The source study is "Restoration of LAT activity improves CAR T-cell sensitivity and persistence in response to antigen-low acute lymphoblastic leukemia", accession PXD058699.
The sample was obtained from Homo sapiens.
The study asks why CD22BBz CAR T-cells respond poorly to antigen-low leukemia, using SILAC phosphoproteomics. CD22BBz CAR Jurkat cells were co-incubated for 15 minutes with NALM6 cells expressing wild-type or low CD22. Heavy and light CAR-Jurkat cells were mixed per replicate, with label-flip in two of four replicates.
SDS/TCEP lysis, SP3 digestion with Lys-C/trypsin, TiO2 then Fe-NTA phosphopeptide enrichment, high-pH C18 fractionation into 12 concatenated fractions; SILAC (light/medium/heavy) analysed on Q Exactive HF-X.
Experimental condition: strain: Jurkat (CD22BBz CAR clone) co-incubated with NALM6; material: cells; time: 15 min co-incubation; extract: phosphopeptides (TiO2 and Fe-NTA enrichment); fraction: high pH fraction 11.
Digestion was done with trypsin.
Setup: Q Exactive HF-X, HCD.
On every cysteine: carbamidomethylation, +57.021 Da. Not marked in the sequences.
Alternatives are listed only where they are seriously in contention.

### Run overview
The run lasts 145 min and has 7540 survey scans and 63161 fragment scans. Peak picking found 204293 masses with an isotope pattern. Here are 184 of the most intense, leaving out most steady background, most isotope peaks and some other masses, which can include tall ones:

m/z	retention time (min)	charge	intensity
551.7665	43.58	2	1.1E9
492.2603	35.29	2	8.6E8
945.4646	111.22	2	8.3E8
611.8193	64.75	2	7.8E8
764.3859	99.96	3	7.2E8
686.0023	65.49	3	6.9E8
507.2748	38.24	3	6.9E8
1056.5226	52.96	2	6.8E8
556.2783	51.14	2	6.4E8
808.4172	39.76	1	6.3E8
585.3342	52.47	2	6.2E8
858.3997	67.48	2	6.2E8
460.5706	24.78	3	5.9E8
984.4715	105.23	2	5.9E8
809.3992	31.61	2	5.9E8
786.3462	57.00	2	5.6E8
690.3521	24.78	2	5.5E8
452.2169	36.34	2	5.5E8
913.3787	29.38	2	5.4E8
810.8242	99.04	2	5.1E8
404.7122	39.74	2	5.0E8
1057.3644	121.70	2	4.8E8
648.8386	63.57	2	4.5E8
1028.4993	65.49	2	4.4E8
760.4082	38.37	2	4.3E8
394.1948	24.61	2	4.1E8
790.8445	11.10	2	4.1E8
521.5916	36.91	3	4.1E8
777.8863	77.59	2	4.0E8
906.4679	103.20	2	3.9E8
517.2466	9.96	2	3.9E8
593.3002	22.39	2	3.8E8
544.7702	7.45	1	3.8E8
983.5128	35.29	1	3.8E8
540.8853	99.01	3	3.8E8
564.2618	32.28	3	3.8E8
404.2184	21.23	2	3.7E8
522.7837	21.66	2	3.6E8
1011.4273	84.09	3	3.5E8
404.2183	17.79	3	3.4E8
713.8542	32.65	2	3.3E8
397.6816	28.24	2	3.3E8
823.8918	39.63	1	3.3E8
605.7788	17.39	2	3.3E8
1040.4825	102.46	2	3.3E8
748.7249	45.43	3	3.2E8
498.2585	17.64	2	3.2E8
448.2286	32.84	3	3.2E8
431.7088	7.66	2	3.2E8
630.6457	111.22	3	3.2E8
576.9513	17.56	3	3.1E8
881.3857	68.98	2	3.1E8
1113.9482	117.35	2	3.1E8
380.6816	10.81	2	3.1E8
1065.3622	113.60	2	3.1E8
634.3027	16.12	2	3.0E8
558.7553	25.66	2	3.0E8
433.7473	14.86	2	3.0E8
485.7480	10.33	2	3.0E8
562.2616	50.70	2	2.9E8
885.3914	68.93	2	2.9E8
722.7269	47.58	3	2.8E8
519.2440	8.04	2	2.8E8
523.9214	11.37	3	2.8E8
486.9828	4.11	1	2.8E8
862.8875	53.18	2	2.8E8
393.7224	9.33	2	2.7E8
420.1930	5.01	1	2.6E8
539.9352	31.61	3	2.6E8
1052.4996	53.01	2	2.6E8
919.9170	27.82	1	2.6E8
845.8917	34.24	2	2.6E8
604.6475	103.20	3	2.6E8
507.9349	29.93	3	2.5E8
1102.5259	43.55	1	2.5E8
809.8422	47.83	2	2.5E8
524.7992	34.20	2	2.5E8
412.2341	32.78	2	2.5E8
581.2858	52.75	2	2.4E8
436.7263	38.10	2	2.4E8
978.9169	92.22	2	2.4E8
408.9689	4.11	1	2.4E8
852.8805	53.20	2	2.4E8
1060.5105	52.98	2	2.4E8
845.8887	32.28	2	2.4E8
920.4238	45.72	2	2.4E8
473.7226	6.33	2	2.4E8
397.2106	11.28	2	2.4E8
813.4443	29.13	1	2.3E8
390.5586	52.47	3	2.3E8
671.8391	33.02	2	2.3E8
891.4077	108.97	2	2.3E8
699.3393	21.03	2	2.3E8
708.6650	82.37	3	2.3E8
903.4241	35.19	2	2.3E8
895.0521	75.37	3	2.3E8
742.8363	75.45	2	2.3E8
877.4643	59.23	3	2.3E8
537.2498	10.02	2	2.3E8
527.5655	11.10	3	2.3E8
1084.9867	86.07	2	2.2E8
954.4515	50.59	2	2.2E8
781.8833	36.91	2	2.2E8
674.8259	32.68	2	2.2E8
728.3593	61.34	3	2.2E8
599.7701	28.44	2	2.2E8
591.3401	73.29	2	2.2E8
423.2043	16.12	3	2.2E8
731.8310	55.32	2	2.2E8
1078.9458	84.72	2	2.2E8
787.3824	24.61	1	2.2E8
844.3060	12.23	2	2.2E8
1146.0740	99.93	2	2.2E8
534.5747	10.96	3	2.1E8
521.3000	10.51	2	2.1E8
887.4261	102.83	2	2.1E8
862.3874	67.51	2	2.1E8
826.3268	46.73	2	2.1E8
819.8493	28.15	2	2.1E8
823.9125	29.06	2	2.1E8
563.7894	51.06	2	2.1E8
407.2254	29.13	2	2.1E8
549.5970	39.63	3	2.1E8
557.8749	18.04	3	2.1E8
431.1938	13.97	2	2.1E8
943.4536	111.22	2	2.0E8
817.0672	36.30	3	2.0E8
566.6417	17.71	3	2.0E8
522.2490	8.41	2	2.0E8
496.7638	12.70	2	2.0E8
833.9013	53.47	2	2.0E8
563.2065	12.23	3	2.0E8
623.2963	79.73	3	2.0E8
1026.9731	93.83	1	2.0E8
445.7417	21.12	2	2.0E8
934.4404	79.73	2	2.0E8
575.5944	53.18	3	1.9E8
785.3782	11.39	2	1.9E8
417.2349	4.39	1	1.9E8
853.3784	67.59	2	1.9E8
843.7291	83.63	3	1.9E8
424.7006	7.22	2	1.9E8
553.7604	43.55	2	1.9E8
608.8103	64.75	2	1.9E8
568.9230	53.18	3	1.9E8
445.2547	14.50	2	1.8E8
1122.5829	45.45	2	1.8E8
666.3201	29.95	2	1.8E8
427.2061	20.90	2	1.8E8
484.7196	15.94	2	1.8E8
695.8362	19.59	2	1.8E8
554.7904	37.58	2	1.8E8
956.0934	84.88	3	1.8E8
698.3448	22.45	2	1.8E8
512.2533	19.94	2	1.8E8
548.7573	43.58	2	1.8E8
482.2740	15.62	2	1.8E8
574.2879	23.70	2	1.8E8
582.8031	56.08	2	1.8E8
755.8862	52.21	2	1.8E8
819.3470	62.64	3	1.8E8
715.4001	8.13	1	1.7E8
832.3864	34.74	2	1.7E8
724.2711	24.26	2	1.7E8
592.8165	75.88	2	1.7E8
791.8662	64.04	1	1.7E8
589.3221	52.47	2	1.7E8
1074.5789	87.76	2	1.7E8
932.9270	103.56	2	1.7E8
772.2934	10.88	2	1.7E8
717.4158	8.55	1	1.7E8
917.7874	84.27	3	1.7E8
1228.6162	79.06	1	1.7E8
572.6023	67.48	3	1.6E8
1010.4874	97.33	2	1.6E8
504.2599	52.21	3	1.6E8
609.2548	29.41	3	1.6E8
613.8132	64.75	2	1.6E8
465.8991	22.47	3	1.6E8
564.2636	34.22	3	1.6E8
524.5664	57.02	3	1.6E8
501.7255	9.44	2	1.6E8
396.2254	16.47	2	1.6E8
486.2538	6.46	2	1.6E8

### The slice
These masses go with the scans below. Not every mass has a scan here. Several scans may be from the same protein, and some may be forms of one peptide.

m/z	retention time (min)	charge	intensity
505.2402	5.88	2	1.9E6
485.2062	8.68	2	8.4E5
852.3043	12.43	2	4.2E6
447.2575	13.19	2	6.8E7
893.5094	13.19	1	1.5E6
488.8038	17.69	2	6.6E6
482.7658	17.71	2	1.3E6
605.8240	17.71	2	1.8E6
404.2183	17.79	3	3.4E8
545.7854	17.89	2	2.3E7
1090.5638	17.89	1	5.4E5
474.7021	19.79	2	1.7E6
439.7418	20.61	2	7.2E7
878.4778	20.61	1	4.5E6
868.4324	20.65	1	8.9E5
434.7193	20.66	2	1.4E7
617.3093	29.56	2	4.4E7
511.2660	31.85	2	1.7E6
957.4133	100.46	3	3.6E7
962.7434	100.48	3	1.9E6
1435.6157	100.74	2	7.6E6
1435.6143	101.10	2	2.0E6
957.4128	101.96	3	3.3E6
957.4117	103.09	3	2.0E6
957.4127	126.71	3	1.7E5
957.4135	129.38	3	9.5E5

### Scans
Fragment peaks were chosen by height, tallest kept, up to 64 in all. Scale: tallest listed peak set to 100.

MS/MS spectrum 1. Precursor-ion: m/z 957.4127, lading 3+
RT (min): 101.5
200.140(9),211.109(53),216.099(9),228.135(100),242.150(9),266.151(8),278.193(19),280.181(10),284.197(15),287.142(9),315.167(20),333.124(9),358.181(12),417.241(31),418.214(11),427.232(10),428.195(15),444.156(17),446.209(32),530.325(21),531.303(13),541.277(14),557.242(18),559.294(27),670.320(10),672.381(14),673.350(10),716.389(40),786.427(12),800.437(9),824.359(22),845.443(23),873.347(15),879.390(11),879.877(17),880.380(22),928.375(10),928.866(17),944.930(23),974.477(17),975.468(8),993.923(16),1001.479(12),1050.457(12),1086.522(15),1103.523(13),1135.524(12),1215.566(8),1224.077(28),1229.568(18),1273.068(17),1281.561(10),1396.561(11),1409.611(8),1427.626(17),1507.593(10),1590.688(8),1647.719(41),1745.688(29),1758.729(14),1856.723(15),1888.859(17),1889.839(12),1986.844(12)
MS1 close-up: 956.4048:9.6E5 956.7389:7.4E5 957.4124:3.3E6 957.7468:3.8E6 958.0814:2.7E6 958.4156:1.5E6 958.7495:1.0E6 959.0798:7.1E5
Plausible peptides:
1. VQSGMGLILQGYES(+79.97)GS(+79.97)EEEGEIHEK(+4.03) [0.90]
2. VQSGMGLILQGY(+79.97)ESGS(+79.97)EEEGEIHEK(+4.03) [0.05]
Too few site-determining ions to place the modification firmly.
Source protein: Serine/threonine-protein kinase PRP4 homolog (PRP4K, Q13523)
Fragment matches, assuming the first:
* 200.140 = a2
* 211.109 = b2-17
* 216.099 = internal-QS
* 228.135 = b2
* 242.150 = internal-LQ
* 280.181 = y2
* 284.197 = internal-GLI
* 315.167 = b3
* 333.124 = internal-SGMG
* 417.241 = y3
* 530.325 = y4
* 716.389 = y6
* 786.427 = b8
* 873.347 = y15-98(2+)
* 974.477 = y8
* 993.923 = y17-98(2+)
* 1050.457 = y18-98(2+)
* 1103.523 = y9
* 1135.524 = y20-98(2+)
* 1229.568 = y11-98
* 1273.068 = y23-98(2+)
* 1396.561 = y12-98
* 1745.688 = y15-98
* 1986.844 = y17-98

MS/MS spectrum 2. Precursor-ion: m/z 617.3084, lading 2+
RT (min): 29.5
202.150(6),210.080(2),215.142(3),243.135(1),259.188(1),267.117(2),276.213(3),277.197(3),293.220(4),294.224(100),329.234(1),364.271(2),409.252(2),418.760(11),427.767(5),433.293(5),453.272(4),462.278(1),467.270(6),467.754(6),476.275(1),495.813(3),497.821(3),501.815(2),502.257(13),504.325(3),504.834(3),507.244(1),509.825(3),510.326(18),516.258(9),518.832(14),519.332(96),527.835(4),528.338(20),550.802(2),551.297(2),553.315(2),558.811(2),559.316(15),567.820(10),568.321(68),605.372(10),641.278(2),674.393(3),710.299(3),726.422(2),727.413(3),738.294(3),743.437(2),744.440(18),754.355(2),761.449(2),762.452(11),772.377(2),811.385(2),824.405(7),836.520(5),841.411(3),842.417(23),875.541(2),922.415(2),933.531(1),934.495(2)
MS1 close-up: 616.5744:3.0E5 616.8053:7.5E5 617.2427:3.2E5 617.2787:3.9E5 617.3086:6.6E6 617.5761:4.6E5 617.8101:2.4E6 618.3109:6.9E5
Plausible peptides:
1. K(+4.03)S(+79.97)R(+6.02)S(+79.97)PVDLR(+6.02) [0.99]
Source protein: Serine/threonine-protein kinase PRP4 homolog (PRP4K, Q13523)
Fragment matches:
* 202.150 = b2-98
* 276.213 = y2-18
* 277.197 = y2-17
* 294.224 = y2
* 364.271 = b3-98
* 409.252 = y3
* 418.760 = y7-98(2+)
* 467.754 = y7(2+)
* 502.257 = y8-98(2+)
* 568.321 = prec-98(2+)
* 605.372 = y5
* 674.393 = y6-98
* 754.355 = y6-18
* 772.377 = y6
* 836.520 = y7-98
* 842.417 = b7-98
* 934.495 = y7

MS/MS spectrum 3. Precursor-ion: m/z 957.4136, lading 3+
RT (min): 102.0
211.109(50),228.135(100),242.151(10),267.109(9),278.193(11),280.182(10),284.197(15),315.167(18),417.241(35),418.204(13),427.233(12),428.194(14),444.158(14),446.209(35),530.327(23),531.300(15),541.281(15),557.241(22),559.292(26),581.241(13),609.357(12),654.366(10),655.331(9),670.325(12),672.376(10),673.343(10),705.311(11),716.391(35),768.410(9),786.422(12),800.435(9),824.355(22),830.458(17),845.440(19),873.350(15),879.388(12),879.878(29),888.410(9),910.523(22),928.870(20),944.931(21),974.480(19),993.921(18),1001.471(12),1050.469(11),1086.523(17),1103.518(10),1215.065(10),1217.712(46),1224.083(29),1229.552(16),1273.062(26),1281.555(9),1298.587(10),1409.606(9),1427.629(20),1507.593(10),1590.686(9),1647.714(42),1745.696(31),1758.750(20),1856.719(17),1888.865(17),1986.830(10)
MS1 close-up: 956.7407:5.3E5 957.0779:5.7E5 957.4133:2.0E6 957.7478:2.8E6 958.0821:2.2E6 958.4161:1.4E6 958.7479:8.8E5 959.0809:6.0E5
The same precursor as scan 1 and at about the same time. The peaks in common include that scan's b3, b8, y2, y3, y4, y6, y8 and y9.
Plausible peptides:
1. VQSGMGLILQGYES(+79.97)GS(+79.97)EEEGEIHEK(+4.03) [0.55]
2. VQSGMGLILQGY(+79.97)ES(+79.97)GSEEEGEIHEK(+4.03) [0.25]
3. VQSGMGLILQGY(+79.97)ESGS(+79.97)EEEGEIHEK(+4.03) [0.15]
Too few site-determining ions to place the modification firmly.
Source protein: Serine/threonine-protein kinase PRP4 homolog (PRP4K, Q13523)
Fragment matches, assuming the first:
* 211.109 = b2-17
* 228.135 = b2
* 242.151 = internal-LQ
* 267.109 = internal-HE
* 280.182 = y2
* 284.197 = internal-GLI
* 315.167 = b3
* 417.241 = y3
* 530.327 = y4
* 655.331 = b7-18
* 673.343 = b7
* 716.391 = y6
* 768.410 = b8-18
* 786.422 = b8
* 845.440 = y7
* 873.350 = y15-98(2+)
* 974.480 = y8
* 993.921 = y17-98(2+)
* 1050.469 = y18-98(2+)
* 1103.518 = y9
* 1229.552 = y11-98
* 1273.062 = y23-98(2+)
* 1745.696 = y15-98
* 1986.830 = y17-98

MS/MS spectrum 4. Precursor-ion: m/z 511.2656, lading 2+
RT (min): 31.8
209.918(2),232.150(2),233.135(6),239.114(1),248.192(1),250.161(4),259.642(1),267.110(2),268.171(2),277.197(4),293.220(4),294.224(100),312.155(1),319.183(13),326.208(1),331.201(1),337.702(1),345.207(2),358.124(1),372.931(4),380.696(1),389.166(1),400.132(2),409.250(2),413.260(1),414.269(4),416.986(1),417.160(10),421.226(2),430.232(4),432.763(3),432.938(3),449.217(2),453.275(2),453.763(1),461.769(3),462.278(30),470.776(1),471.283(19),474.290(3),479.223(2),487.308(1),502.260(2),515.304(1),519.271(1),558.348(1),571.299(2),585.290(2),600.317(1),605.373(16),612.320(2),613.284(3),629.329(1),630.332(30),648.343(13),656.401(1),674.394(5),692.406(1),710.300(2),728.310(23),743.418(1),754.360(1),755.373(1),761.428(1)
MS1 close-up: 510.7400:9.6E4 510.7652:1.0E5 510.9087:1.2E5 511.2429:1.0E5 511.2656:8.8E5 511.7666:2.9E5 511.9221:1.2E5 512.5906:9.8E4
Against scan 2, the neutral mass is about 212.09 Da lighter. The peaks in common include that scan's y2, y3 and y5.
Plausible peptides:
1. SR(+6.02)S(+79.97)PVDLR(+6.02) [0.99]
Source protein: Serine/threonine-protein kinase PRP4 homolog (PRP4K, Q13523)
Fragment matches:
* 232.150 = b2-18
* 233.135 = b2-17
* 250.161 = b2
* 277.197 = y2-17
* 294.224 = y2
* 312.155 = internal-PVD
* 319.183 = b3-98
* 337.702 = y6-98(2+)
* 389.166 = a3
* 400.132 = b3-17
* 409.250 = y3
* 417.160 = b3
* 462.278 = prec-98(2+)
* 502.260 = prec-18(2+)
* 515.304 = b5-98
* 585.290 = a5
* 605.373 = y5
* 613.284 = b5
* 630.332 = b6-98
* 674.394 = y6-98
* 710.300 = b6-18
* 728.310 = b6
* 743.418 = b7-98
* 754.360 = y6-18

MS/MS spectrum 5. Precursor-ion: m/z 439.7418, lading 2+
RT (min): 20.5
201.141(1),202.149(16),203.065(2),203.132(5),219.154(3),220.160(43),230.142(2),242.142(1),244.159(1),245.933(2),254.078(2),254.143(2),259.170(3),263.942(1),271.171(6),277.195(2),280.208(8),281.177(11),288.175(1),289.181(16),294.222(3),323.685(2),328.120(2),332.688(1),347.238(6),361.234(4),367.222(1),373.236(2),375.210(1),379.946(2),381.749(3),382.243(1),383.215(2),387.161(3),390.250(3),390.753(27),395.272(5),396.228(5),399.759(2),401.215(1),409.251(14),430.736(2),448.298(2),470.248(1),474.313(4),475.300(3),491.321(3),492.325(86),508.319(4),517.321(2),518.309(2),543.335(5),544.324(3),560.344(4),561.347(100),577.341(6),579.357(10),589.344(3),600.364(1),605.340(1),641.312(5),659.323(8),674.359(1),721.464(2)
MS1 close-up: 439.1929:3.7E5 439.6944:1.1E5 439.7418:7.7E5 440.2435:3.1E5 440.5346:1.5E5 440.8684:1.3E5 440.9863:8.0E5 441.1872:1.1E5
Plausible peptides:
1. SK(+4.03)S(+79.97)PTLR(+6.02) [0.99]
Source protein: Serine/threonine-protein kinase PRP4 homolog (PRP4K, Q13523)
Fragment matches:
* 202.149 = b2-18
* 203.132 = b2-17
* 220.160 = b2
* 277.195 = y2-17
* 281.177 = y5-98(2+)
* 289.181 = b3-98
* 294.222 = y2
* 347.238 = y6-98(2+)
* 387.161 = b3
* 390.753 = prec-98(2+)
* 395.272 = y3
* 396.228 = y6(2+)
* 430.736 = prec-18(2+)
* 474.313 = y4-18
* 475.300 = y4-17
* 492.325 = y4
* 561.347 = y5-98
* 600.364 = b6-98
* 641.312 = y5-18
* 659.323 = y5

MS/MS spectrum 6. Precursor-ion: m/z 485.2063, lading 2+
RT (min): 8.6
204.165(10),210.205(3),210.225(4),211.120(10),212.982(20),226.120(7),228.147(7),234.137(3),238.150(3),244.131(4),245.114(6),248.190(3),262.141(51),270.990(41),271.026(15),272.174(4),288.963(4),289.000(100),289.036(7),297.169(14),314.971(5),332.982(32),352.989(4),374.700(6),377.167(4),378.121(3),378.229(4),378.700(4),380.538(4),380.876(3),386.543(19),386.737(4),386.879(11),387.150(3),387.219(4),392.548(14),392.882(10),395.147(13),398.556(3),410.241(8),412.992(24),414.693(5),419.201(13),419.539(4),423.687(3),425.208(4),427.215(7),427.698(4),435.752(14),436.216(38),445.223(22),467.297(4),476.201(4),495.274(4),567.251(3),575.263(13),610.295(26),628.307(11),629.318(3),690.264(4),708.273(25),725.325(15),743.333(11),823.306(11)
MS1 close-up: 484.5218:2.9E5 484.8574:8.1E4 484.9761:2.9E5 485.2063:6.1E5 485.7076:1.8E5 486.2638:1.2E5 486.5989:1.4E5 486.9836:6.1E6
Plausible peptides:
1. ARS(+79.97)PTDDK [0.99]
Source protein: Serine/threonine-protein kinase PRP4 homolog (PRP4K, Q13523)
Fragment matches:
* 211.120 = b2-17
* 228.147 = b2
* 244.131 = y2-18
* 245.114 = y2-17
* 262.141 = y2
* 297.169 = b3-98
* 377.167 = y3
* 378.121 = b3-17
* 395.147 = b3
* 436.216 = prec-98(2+)
* 476.201 = prec-18(2+)
* 495.274 = b5-98
* 575.263 = y5
* 610.295 = b6-98
* 690.264 = b6-18
* 708.273 = b6
* 725.325 = b7-98
* 823.306 = b7

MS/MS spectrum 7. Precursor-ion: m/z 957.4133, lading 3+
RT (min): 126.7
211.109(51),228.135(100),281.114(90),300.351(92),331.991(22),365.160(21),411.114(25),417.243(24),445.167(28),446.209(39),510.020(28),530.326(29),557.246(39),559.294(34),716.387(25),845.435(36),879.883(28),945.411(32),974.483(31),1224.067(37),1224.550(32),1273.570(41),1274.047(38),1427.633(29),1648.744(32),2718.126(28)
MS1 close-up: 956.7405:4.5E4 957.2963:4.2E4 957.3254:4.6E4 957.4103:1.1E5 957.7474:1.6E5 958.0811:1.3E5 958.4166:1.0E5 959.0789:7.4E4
Plausible peptides:
1. VQSGMGLILQGYES(+79.97)GS(+79.97)EEEGEIHEK(+4.03) [0.30]
2. VQS(+79.97)GMGLILQGYES(+79.97)GSEEEGEIHEK(+4.03) [0.25]
3. VQS(+79.97)GMGLILQGYESGS(+79.97)EEEGEIHEK(+4.03) [0.10]
4. VQSGMGLILQGY(+79.97)ES(+79.97)GSEEEGEIHEK(+4.03) [0.10]
5. something else [0.25]
Too few site-determining ions to place the modification firmly.
Source protein: Serine/threonine-protein kinase PRP4 homolog (PRP4K, Q13523), if the peptide is right
Fragment matches, assuming the first:
* 211.109 = b2-17
* 228.135 = b2
* 417.243 = y3
* 530.326 = y4
* 716.387 = y6
* 845.435 = y7
* 974.483 = y8

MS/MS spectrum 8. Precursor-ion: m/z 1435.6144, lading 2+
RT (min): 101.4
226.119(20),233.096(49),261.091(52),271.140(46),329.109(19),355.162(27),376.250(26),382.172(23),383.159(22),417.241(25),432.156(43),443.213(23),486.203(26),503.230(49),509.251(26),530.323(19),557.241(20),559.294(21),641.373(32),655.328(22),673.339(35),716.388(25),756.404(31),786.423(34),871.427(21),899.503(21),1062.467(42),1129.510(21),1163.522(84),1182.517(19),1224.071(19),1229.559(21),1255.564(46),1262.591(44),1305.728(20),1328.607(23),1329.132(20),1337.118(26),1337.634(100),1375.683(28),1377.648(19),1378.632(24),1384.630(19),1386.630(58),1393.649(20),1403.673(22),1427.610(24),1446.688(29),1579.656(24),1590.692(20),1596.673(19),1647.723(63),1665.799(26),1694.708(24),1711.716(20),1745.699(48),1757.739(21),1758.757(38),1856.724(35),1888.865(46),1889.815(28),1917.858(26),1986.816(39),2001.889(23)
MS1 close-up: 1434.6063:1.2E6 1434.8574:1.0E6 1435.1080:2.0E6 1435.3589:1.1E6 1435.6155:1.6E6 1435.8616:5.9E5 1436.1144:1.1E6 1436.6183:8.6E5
The same neutral mass as scan 1, at another charge and at about the same time. Recurring here: scan 1's b8, y3, y4 and y6.
Plausible peptides:
1. VQSGMGLILQGYES(+79.97)GS(+79.97)EEEGEIHEK(+4.03) [0.75]
2. VQSGMGLILQGY(+79.97)ESGS(+79.97)EEEGEIHEK(+4.03) [0.10]
Too few site-determining ions to place the modification firmly.
Source protein: Serine/threonine-protein kinase PRP4 homolog (PRP4K, Q13523)
Fragment matches, assuming the first:
* 355.162 = b4-17
* 417.241 = y3
* 486.203 = b5-17
* 503.230 = b5
* 530.323 = y4
* 655.328 = b7-18
* 673.339 = b7
* 716.388 = y6
* 786.423 = b8
* 899.503 = b9
* 1229.559 = y11-98
* 1386.630 = prec-98(2+)
* 1745.699 = y15-98
* 1986.816 = y17-98

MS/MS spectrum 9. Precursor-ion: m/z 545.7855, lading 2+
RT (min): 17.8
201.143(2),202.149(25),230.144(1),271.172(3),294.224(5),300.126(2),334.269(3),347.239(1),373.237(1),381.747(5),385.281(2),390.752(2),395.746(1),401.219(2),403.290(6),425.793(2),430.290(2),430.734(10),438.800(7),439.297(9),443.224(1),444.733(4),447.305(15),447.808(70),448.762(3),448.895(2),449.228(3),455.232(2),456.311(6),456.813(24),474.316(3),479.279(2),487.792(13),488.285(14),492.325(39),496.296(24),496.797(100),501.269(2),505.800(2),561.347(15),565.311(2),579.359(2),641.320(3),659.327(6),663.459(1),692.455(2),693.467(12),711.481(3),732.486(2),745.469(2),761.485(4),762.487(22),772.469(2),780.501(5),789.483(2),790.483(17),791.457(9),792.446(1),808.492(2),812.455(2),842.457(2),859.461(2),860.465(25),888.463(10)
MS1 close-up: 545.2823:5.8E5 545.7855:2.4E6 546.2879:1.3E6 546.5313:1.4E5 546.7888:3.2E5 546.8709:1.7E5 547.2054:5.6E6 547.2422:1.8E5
Compared with scan 5, this peptide measures about 212.09 Da heavier. Recurring here: scan 5's y2, y4 and y5.
Plausible peptides:
1. K(+4.03)S(+79.97)K(+4.03)S(+79.97)PTLR(+6.02) [0.99]
Source protein: Serine/threonine-protein kinase PRP4 homolog (PRP4K, Q13523)
Fragment matches:
* 202.149 = b2-98
* 294.224 = y2
* 300.126 = b2
* 334.269 = b3-98
* 347.239 = y6-98(2+)
* 430.734 = y7-98(2+)
* 474.316 = y4-18
* 492.325 = y4
* 496.797 = prec-98(2+)
* 501.269 = b4-98
* 561.347 = y5-98
* 641.320 = y5-18
* 659.327 = y5
* 693.467 = y6-98
* 791.457 = y6
* 812.455 = b7-98
* 860.465 = y7-98

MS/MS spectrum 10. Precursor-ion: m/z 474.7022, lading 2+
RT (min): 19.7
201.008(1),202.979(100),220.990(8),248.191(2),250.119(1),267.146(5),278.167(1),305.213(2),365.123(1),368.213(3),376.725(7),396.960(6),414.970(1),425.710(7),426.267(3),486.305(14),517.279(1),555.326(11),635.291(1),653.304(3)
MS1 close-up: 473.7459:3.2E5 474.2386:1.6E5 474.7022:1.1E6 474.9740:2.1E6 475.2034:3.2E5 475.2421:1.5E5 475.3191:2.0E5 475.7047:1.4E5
Plausible peptides:
1. S(+79.97)KS(+79.97)PTLR [0.90]
Source protein: Serine/threonine-protein kinase PRP4 homolog (PRP4K, Q13523)
Fragment matches:
* 278.167 = y5-98(2+)
* 365.123 = b3-98
* 425.710 = prec-98(2+)
* 486.305 = y4
* 555.326 = y5-98
* 635.291 = y5-18
* 653.304 = y5

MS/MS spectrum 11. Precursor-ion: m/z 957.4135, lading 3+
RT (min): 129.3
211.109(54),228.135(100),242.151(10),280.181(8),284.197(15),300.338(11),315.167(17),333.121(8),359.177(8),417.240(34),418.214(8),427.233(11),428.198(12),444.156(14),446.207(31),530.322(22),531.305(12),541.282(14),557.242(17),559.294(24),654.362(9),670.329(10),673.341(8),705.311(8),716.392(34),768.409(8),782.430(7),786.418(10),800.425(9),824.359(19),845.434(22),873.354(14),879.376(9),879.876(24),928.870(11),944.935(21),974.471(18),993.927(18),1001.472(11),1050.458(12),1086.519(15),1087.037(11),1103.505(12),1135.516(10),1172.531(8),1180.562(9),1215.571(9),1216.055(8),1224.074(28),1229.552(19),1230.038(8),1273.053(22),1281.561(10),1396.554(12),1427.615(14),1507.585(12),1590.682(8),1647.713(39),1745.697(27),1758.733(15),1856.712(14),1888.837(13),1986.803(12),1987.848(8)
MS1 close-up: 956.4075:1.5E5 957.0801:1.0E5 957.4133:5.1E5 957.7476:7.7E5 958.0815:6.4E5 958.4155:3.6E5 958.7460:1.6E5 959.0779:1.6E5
The same precursor as scan 1, but 28 min later. Recurring here: that scan's b3, b8, y2, y3, y4, y6, y8 and y9.
Plausible peptides:
1. VQSGMGLILQGYES(+79.97)GS(+79.97)EEEGEIHEK(+4.03) [0.90]
2. VQSGMGLILQGY(+79.97)ESGS(+79.97)EEEGEIHEK(+4.03) [0.10]
Too few site-determining ions to place the modification firmly.
Source protein: Serine/threonine-protein kinase PRP4 homolog (PRP4K, Q13523)
Fragment matches, assuming the first:
* 211.109 = b2-17
* 228.135 = b2
* 242.151 = internal-LQ
* 280.181 = y2
* 284.197 = internal-GLI
* 315.167 = b3
* 333.121 = internal-SGMG
* 359.177 = internal-GMGL
* 417.240 = y3
* 530.322 = y4
* 673.341 = b7
* 716.392 = y6
* 768.409 = b8-18
* 786.418 = b8
* 845.434 = y7
* 873.354 = y15-98(2+)
* 974.471 = y8
* 993.927 = y17-98(2+)
* 1050.458 = y18-98(2+)
* 1103.505 = y9
* 1135.516 = y20-98(2+)
* 1172.531 = y10-98
* 1229.552 = y11-98
* 1273.053 = y23-98(2+)
* 1396.554 = y12-98
* 1745.697 = y15-98
* 1986.803 = y17-98

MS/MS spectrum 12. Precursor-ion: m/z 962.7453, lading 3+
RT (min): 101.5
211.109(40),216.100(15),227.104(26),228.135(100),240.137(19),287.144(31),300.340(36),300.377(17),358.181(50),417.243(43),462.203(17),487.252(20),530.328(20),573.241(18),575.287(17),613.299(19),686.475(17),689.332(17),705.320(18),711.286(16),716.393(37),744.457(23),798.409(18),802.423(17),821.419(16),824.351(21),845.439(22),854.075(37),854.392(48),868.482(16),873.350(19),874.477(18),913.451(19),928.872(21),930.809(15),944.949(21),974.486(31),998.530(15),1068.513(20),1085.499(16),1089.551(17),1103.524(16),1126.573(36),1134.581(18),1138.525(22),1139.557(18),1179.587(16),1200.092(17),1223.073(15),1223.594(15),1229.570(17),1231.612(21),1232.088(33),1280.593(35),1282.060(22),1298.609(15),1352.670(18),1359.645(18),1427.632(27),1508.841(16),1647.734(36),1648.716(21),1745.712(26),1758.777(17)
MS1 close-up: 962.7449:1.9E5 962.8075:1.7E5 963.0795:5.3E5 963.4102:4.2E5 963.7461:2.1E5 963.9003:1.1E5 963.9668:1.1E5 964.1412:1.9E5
Against scan 11, the neutral mass is about 16.00 Da heavier. Recurring here: that scan's b2, y3, y4, y6, y7, y8 and y9. Shifted by that mass: that scan's b7 to 689.332, b8 to 802.423.
Plausible peptides:
1. VQSGM(+15.99)GLILQGYES(+79.97)GS(+79.97)EEEGEIHEK(+4.03) [0.65]
2. VQSGM(+15.99)GLILQGY(+79.97)ESGS(+79.97)EEEGEIHEK(+4.03) [0.15]
3. VQSGM(+15.99)GLILQGY(+79.97)ES(+79.97)GSEEEGEIHEK(+4.03) [0.05]
Too few site-determining ions to place the modification firmly.
Source protein: Serine/threonine-protein kinase PRP4 homolog (PRP4K, Q13523)
Fragment matches, assuming the first:
* 211.109 = b2-17
* 228.135 = b2
* 417.243 = y3
* 530.328 = y4
* 689.332 = b7
* 716.393 = y6
* 802.423 = b8
* 845.439 = y7
* 873.350 = y15-98(2+)
* 974.486 = y8
* 1085.499 = y9-18
* 1103.524 = y9
* 1229.570 = y11-98
* 1745.712 = y15-98

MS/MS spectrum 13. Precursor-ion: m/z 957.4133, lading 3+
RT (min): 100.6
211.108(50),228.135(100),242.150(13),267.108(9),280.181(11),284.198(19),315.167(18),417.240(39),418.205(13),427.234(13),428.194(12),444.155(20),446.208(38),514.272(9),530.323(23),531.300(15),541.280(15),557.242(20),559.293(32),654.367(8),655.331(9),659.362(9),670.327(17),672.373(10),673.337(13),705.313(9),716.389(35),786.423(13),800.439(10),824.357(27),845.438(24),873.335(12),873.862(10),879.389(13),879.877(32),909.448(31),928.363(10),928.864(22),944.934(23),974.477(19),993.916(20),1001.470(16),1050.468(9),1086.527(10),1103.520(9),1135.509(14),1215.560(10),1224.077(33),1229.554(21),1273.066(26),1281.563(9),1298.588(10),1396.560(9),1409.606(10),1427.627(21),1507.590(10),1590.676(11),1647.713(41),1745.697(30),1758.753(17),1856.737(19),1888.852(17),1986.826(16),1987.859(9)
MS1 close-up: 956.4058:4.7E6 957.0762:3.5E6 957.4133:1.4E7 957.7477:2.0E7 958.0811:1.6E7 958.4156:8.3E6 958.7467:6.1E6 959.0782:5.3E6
The same precursor as scan 11, but 29 min earlier. Shared peaks include that scan's b8, y2, y3, y4, y6, y7, y8 and y9.
Plausible peptides:
1. VQSGMGLILQGYES(+79.97)GS(+79.97)EEEGEIHEK(+4.03) [0.90]
2. VQSGMGLILQGY(+79.97)ESGS(+79.97)EEEGEIHEK(+4.03) [0.05]
Too few site-determining ions to place the modification firmly.
Source protein: Serine/threonine-protein kinase PRP4 homolog (PRP4K, Q13523)
Fragment matches, assuming the first:
* 211.108 = b2-17
* 228.135 = b2
* 242.150 = internal-LQ
* 267.108 = internal-HE
* 280.181 = y2
* 284.198 = internal-GLI
* 315.167 = b3
* 417.240 = y3
* 530.323 = y4
* 655.331 = b7-18
* 659.362 = y5
* 673.337 = b7
* 716.389 = y6
* 786.423 = b8
* 845.438 = y7
* 873.335 = y15-98(2+)
* 974.477 = y8
* 993.916 = y17-98(2+)
* 1050.468 = y18-98(2+)
* 1103.520 = y9
* 1135.509 = y20-98(2+)
* 1229.554 = y11-98
* 1273.066 = y23-98(2+)
* 1396.560 = y12-98
* 1745.697 = y15-98
* 1986.826 = y17-98

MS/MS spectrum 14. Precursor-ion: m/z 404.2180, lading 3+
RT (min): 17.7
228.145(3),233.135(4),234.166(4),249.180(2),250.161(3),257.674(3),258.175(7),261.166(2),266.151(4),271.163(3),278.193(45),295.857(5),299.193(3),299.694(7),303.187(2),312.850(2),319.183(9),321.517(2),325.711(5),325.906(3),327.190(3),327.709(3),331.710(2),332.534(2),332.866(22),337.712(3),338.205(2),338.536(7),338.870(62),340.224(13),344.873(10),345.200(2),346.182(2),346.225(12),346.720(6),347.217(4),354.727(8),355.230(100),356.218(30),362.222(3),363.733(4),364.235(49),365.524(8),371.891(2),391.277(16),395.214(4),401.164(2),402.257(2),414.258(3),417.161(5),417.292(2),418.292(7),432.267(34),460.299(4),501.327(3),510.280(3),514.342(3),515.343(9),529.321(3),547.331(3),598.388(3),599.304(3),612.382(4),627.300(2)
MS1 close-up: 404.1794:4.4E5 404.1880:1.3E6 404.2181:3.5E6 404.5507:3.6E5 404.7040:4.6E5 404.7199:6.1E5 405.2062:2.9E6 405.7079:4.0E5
Plausible peptides: no confident match

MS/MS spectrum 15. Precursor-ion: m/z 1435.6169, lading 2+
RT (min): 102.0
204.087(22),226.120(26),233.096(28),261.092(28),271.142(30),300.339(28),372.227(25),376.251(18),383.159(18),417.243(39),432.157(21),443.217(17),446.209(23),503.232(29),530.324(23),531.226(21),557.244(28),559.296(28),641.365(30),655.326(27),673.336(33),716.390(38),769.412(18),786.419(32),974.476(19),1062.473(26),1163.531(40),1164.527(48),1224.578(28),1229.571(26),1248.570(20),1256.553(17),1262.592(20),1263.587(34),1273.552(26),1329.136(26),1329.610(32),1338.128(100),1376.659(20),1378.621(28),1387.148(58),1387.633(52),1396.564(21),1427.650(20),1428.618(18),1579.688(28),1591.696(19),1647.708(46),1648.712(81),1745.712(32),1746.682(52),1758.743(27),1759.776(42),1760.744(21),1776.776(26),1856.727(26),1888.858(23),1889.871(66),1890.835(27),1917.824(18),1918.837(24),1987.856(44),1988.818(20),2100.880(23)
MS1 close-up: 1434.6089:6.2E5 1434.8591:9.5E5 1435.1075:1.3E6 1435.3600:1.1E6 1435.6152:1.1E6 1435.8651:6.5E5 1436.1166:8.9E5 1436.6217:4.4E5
The same neutral mass as scan 11, in a different charge state, but 27 min earlier. Shared peaks include scan 11's b7, b8, y3, y4, y6 and y8.
Plausible peptides:
1. VQSGMGLILQGYES(+79.97)GS(+79.97)EEEGEIHEK(+4.03) [0.85]
2. something else [0.15]
Source protein: Serine/threonine-protein kinase PRP4 homolog (PRP4K, Q13523)
Fragment matches:
* 417.243 = y3
* 503.232 = b5
* 530.324 = y4
* 641.365 = y5-18
* 655.326 = b7-18
* 673.336 = b7
* 716.390 = y6
* 786.419 = b8
* 974.476 = y8
* 1229.571 = y11-98
* 1396.564 = y12-98

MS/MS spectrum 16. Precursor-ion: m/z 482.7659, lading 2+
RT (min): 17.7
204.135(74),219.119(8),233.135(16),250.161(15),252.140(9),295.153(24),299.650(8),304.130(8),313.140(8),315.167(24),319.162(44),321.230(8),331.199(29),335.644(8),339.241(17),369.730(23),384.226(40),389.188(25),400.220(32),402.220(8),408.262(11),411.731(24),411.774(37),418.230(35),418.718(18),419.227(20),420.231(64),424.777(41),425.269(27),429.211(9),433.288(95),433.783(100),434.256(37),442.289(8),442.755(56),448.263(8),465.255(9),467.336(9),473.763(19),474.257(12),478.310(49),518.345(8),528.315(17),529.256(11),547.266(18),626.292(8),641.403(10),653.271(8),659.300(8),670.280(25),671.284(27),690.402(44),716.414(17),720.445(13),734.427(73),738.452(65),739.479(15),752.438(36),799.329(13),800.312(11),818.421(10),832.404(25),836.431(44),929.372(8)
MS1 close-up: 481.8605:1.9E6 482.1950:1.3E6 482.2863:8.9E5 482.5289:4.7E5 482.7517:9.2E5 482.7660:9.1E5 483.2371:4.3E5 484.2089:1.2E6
Plausible peptides:
1. KPIKS(+79.97)PSK [0.98]
Source protein: Serine/threonine-protein kinase PRP4 homolog (PRP4K, Q13523)
Fragment matches:
* 321.230 = b3-18
* 331.199 = y3
* 339.241 = b3
* 369.730 = y7-98(2+)
* 400.220 = y4-98
* 418.718 = y7(2+)
* 433.783 = prec-98(2+)
* 467.336 = b4
* 473.763 = prec-18(2+)
* 474.257 = prec-17(2+)
* 528.315 = y5-98
* 626.292 = y5
* 641.403 = y6-98
* 720.445 = b7-98
* 738.452 = y7-98
* 818.421 = b7
* 836.431 = y7

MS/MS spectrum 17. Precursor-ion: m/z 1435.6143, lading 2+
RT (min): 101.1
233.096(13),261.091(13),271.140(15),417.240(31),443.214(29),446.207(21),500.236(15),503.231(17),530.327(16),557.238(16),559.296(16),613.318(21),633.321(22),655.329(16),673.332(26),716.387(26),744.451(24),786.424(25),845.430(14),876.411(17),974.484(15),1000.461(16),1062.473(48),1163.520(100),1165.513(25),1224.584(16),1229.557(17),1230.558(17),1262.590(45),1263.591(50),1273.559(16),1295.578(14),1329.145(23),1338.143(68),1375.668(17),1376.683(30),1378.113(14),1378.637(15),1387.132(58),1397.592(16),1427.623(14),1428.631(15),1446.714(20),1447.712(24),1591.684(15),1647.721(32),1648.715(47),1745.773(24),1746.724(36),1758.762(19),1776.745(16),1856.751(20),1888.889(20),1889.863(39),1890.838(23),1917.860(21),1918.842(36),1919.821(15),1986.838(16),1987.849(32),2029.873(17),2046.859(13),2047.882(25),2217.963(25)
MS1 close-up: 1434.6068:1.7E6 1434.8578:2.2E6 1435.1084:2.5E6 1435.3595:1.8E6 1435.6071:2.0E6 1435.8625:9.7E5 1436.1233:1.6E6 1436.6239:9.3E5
Same neutral mass as scan 1, at another charge and at about the same time. Shared peaks include scan 1's b8, y3, y4, y6 and y8.
Plausible peptides:
1. VQSGMGLILQGYES(+79.97)GS(+79.97)EEEGEIHEK(+4.03) [0.75]
2. VQSGMGLILQGY(+79.97)ESGS(+79.97)EEEGEIHEK(+4.03) [0.10]
Too few site-determining ions to place the modification firmly.
Source protein: Serine/threonine-protein kinase PRP4 homolog (PRP4K, Q13523)
Fragment matches, assuming the first:
* 417.240 = y3
* 503.231 = b5
* 530.327 = y4
* 655.329 = b7-18
* 673.332 = b7
* 716.387 = y6
* 786.424 = b8
* 845.430 = y7
* 974.484 = y8
* 1229.557 = y11-98
* 1230.558 = y11-98+i
* 1376.683 = b13
* 1986.838 = y17-98
* 1987.849 = y17-98+i

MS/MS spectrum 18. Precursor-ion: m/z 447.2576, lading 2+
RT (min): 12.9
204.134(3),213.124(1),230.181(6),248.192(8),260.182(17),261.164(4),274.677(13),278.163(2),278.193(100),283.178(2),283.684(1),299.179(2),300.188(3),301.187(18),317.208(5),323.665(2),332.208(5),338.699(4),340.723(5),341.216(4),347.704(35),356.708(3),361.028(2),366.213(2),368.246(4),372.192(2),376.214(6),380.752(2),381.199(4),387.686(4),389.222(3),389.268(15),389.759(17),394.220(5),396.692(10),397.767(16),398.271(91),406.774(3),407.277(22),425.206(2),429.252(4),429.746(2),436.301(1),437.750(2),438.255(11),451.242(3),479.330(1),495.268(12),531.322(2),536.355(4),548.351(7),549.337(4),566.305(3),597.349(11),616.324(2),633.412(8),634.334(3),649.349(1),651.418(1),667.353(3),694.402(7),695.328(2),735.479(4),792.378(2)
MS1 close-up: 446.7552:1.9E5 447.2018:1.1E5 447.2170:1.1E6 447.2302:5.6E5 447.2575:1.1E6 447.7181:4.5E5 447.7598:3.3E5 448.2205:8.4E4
Plausible peptides:
1. R(+6.02)PGR(+6.02)S(+79.97)PK(+4.03) [0.99]
Source protein: Serine/threonine-protein kinase PRP4 homolog (PRP4K, Q13523)
Fragment matches:
* 230.181 = y2-18
* 248.192 = y2
* 260.182 = b2
* 274.677 = b5-98(2+)
* 323.665 = b5(2+)
* 372.192 = b6(2+)
* 398.271 = prec-98(2+)
* 438.255 = prec-18(2+)
* 479.330 = b4
* 536.355 = y5-98
* 548.351 = b5-98
* 616.324 = y5-18
* 633.412 = y6-98
* 634.334 = y5

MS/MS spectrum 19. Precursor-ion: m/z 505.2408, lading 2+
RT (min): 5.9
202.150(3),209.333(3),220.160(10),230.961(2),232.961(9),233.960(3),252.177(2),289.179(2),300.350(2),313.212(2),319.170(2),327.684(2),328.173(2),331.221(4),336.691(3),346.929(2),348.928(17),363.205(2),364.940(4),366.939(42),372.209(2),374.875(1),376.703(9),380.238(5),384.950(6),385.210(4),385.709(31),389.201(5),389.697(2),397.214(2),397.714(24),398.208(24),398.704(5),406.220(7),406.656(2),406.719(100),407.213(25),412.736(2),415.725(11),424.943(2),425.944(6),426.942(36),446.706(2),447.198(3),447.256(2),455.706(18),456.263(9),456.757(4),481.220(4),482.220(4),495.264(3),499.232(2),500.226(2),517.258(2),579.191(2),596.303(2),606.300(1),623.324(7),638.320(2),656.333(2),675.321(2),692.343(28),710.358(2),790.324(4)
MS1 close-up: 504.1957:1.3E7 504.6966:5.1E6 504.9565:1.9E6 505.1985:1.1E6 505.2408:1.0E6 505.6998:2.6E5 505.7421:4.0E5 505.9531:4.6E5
Plausible peptides:
1. SK(+4.03)S(+79.97)QDQAR(+6.02) [0.90]
Source protein: Serine/threonine-protein kinase PRP4 homolog (PRP4K, Q13523)
Fragment matches:
* 202.150 = b2-18
* 220.160 = b2
* 252.177 = y2
* 289.179 = b3-98
* 380.238 = y3
* 412.736 = y7-98(2+)
* 495.264 = y4
* 606.300 = y5-17
* 623.324 = y5
* 692.343 = y6-98
* 790.324 = y6

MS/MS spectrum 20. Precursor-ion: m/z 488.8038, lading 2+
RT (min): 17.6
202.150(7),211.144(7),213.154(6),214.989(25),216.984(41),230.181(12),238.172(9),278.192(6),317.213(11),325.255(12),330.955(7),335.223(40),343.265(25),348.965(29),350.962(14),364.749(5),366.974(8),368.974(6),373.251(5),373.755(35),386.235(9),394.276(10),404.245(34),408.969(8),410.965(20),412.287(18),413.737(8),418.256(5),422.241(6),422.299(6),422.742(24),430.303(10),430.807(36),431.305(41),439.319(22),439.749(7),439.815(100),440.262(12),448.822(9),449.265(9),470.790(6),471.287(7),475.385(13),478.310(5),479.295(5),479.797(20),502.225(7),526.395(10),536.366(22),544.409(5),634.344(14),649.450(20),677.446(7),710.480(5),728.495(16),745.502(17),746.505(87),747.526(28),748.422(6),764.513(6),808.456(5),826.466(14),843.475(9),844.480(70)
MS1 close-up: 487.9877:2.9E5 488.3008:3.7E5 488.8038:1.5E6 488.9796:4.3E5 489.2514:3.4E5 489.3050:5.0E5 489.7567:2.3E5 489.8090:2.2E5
Plausible peptides:
1. K(+4.03)PIK(+4.03)S(+79.97)PSK(+4.03) [0.99]
Source protein: Serine/threonine-protein kinase PRP4 homolog (PRP4K, Q13523)
Fragment matches:
* 211.144 = internal-PI
* 213.154 = b2-17
* 230.181 = b2
* 238.172 = y2
* 317.213 = y3-18
* 325.255 = b3-18
* 335.223 = y3
* 343.265 = b3
* 364.749 = b7-98(2+)
* 373.755 = y7-98(2+)
* 404.245 = y4-98
* 413.737 = b7(2+)
* 422.742 = y7(2+)
* 439.815 = prec-98(2+)
* 475.385 = b4
* 479.797 = prec-18(2+)
* 502.225 = y4
* 536.366 = y5-98
* 544.409 = b5-98
* 634.344 = y5
* 649.450 = y6-98
* 728.495 = b7-98
* 746.505 = y7-98
* 808.456 = b7-18
* 826.466 = b7
* 844.480 = y7

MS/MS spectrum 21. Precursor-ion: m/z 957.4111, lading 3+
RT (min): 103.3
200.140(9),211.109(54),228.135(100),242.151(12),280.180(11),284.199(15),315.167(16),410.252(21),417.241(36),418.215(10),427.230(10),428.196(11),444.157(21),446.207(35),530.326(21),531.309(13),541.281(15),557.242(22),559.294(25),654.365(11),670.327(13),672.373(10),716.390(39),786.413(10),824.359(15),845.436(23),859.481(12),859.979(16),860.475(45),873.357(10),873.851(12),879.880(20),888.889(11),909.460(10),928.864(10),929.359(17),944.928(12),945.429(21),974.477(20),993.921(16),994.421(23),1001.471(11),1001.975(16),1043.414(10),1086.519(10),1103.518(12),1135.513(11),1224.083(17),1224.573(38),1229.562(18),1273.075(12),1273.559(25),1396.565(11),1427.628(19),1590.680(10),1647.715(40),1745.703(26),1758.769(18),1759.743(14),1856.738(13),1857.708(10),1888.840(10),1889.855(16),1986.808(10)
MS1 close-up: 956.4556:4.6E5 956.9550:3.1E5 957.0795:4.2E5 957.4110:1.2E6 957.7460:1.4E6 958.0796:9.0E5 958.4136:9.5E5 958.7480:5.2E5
The same precursor as scan 1, but 2 min later. Shared peaks include that scan's b3, b8, y2, y3, y4, y6, y8 and y9.
Plausible peptides:
1. VQSGMGLILQGYES(+79.97)GS(+79.97)EEEGEIHEK(+4.03) [0.90]
2. VQSGMGLILQGY(+79.97)ESGS(+79.97)EEEGEIHEK(+4.03) [0.05]
Too few site-determining ions to place the modification firmly.
Source protein: Serine/threonine-protein kinase PRP4 homolog (PRP4K, Q13523)
Fragment matches, assuming the first:
* 200.140 = a2
* 211.109 = b2-17
* 228.135 = b2
* 280.180 = y2
* 284.199 = internal-GLI
* 315.167 = b3
* 417.241 = y3
* 530.326 = y4
* 716.390 = y6
* 786.413 = b8
* 845.436 = y7
* 873.357 = y15-98(2+)
* 873.851 = y15-98(2+)+i
* 974.477 = y8
* 993.921 = y17-98(2+)
* 994.421 = y17-98(2+)+i
* 1103.518 = y9
* 1135.513 = y20-98(2+)
* 1229.562 = y11-98
* 1273.075 = y23-98(2+)
* 1396.565 = y12-98
* 1745.703 = y15-98

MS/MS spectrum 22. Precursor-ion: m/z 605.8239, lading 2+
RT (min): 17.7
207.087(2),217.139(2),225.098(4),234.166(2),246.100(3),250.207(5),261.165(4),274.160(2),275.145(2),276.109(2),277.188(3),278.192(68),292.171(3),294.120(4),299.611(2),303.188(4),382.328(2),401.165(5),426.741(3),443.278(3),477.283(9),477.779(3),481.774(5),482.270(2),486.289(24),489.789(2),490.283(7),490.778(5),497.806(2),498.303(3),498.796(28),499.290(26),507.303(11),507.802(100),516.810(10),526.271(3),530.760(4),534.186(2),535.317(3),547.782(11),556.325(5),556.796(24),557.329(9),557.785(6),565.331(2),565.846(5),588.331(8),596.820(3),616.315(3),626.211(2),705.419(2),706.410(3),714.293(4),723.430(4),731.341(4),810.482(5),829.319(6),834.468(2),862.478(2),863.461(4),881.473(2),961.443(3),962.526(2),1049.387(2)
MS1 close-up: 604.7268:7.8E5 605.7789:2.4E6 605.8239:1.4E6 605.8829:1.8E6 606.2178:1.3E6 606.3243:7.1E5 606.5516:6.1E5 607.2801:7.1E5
Plausible peptides:
1. AR(+6.02)S(+79.97)PTDDK(+4.03)VK(+4.03) [0.90]
Source protein: Serine/threonine-protein kinase PRP4 homolog (PRP4K, Q13523)
Fragment matches:
* 217.139 = b2-17
* 234.166 = b2
* 250.207 = y2
* 303.188 = b3-98
* 382.328 = y3
* 401.165 = b3
* 481.774 = b9-98(2+)
* 530.760 = b9(2+)
* 596.820 = prec-18(2+)
* 616.315 = b6-98
* 714.293 = b6
* 731.341 = b7-98
* 810.482 = y7
* 829.319 = b7
* 863.461 = b8-98
* 961.443 = b8
* 962.526 = b9-98

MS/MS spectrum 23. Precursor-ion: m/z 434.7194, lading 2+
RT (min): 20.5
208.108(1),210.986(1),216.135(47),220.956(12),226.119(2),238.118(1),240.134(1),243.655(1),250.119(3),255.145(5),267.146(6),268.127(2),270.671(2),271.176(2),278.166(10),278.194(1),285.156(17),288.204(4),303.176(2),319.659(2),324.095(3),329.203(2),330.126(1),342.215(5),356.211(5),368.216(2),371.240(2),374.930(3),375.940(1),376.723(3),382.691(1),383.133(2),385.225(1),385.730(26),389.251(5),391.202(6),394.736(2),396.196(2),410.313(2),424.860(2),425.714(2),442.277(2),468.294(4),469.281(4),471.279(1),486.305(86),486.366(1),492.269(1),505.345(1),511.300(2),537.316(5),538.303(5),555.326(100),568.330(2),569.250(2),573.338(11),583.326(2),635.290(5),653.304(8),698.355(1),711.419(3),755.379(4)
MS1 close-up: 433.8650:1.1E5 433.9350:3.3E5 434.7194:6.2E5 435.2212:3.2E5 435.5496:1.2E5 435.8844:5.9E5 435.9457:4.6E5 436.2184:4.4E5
Plausible peptides:
1. SKS(+79.97)PTLR [0.95]
Source protein: Serine/threonine-protein kinase PRP4 homolog (PRP4K, Q13523)
Fragment matches:
* 216.135 = b2
* 243.655 = y4(2+)
* 271.176 = y2-17
* 278.166 = y5-98(2+)
* 285.156 = b3-98
* 288.204 = y2
* 342.215 = y6-98(2+)
* 371.240 = y3-18
* 382.691 = y6-17(2+)
* 383.133 = b3
* 385.730 = prec-98(2+)
* 389.251 = y3
* 391.202 = y6(2+)
* 425.714 = prec-18(2+)
* 468.294 = y4-18
* 469.281 = y4-17
* 486.305 = y4
* 555.326 = y5-98
* 635.290 = y5-18
* 653.304 = y5

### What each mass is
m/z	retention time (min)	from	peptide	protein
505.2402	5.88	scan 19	SK(+4.03)S(+79.97)QDQAR(+6.02)	PRP4K
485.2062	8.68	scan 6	ARS(+79.97)PTDDK	PRP4K
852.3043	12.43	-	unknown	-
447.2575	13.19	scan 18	R(+6.02)PGR(+6.02)S(+79.97)PK(+4.03)	PRP4K
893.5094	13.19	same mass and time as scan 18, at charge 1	R(+6.02)PGR(+6.02)S(+79.97)PK(+4.03)	PRP4K
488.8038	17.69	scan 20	K(+4.03)PIK(+4.03)S(+79.97)PSK(+4.03)	PRP4K
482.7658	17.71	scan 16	KPIKS(+79.97)PSK	PRP4K
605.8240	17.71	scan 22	AR(+6.02)S(+79.97)PTDDK(+4.03)VK(+4.03)	PRP4K
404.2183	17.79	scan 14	unknown	-
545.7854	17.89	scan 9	K(+4.03)S(+79.97)K(+4.03)S(+79.97)PTLR(+6.02)	PRP4K
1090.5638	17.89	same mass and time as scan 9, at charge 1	K(+4.03)S(+79.97)K(+4.03)S(+79.97)PTLR(+6.02)	PRP4K
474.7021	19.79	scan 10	S(+79.97)KS(+79.97)PTLR	PRP4K
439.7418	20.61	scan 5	SK(+4.03)S(+79.97)PTLR(+6.02)	PRP4K
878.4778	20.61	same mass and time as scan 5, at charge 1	SK(+4.03)S(+79.97)PTLR(+6.02)	PRP4K
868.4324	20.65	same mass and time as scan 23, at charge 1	SKS(+79.97)PTLR	PRP4K
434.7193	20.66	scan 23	SKS(+79.97)PTLR	PRP4K
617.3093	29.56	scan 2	K(+4.03)S(+79.97)R(+6.02)S(+79.97)PVDLR(+6.02)	PRP4K
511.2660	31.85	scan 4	SR(+6.02)S(+79.97)PVDLR(+6.02)	PRP4K
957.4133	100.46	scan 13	VQSGMGLILQGYES(+79.97)GS(+79.97)EEEGEIHEK(+4.03) (site uncertain)	PRP4K
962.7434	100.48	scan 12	VQSGM(+15.99)GLILQGYES(+79.97)GS(+79.97)EEEGEIHEK(+4.03) (site uncertain)	PRP4K
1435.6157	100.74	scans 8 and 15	VQSGMGLILQGYES(+79.97)GS(+79.97)EEEGEIHEK(+4.03)	PRP4K
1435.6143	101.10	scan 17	VQSGMGLILQGYES(+79.97)GS(+79.97)EEEGEIHEK(+4.03) (site uncertain)	PRP4K
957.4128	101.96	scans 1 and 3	VQSGMGLILQGYES(+79.97)GS(+79.97)EEEGEIHEK(+4.03) (site uncertain)	PRP4K
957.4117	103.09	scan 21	VQSGMGLILQGYES(+79.97)GS(+79.97)EEEGEIHEK(+4.03) (site uncertain)	PRP4K
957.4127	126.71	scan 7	VQSGMGLILQGYES(+79.97)GS(+79.97)EEEGEIHEK(+4.03) (only a guess)	PRP4K, if the peptide is right
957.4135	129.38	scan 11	VQSGMGLILQGYES(+79.97)GS(+79.97)EEEGEIHEK(+4.03) (site uncertain)	PRP4K

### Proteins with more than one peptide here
- Scans 1, 2, 3, 4, 5, 6, 8, 9, 10, 11, 12, 13, 15, 16, 17, 18, 19, 20, 21, 22 and 23: 10 peptides of Serine/threonine-protein kinase PRP4 homolog (PRP4K, Q13523). These scans cover residues 129-153, 230-245, 255-264, 291-299, 324-331 and 345-351 of its 1007 residues. Scan 7 may belong here too.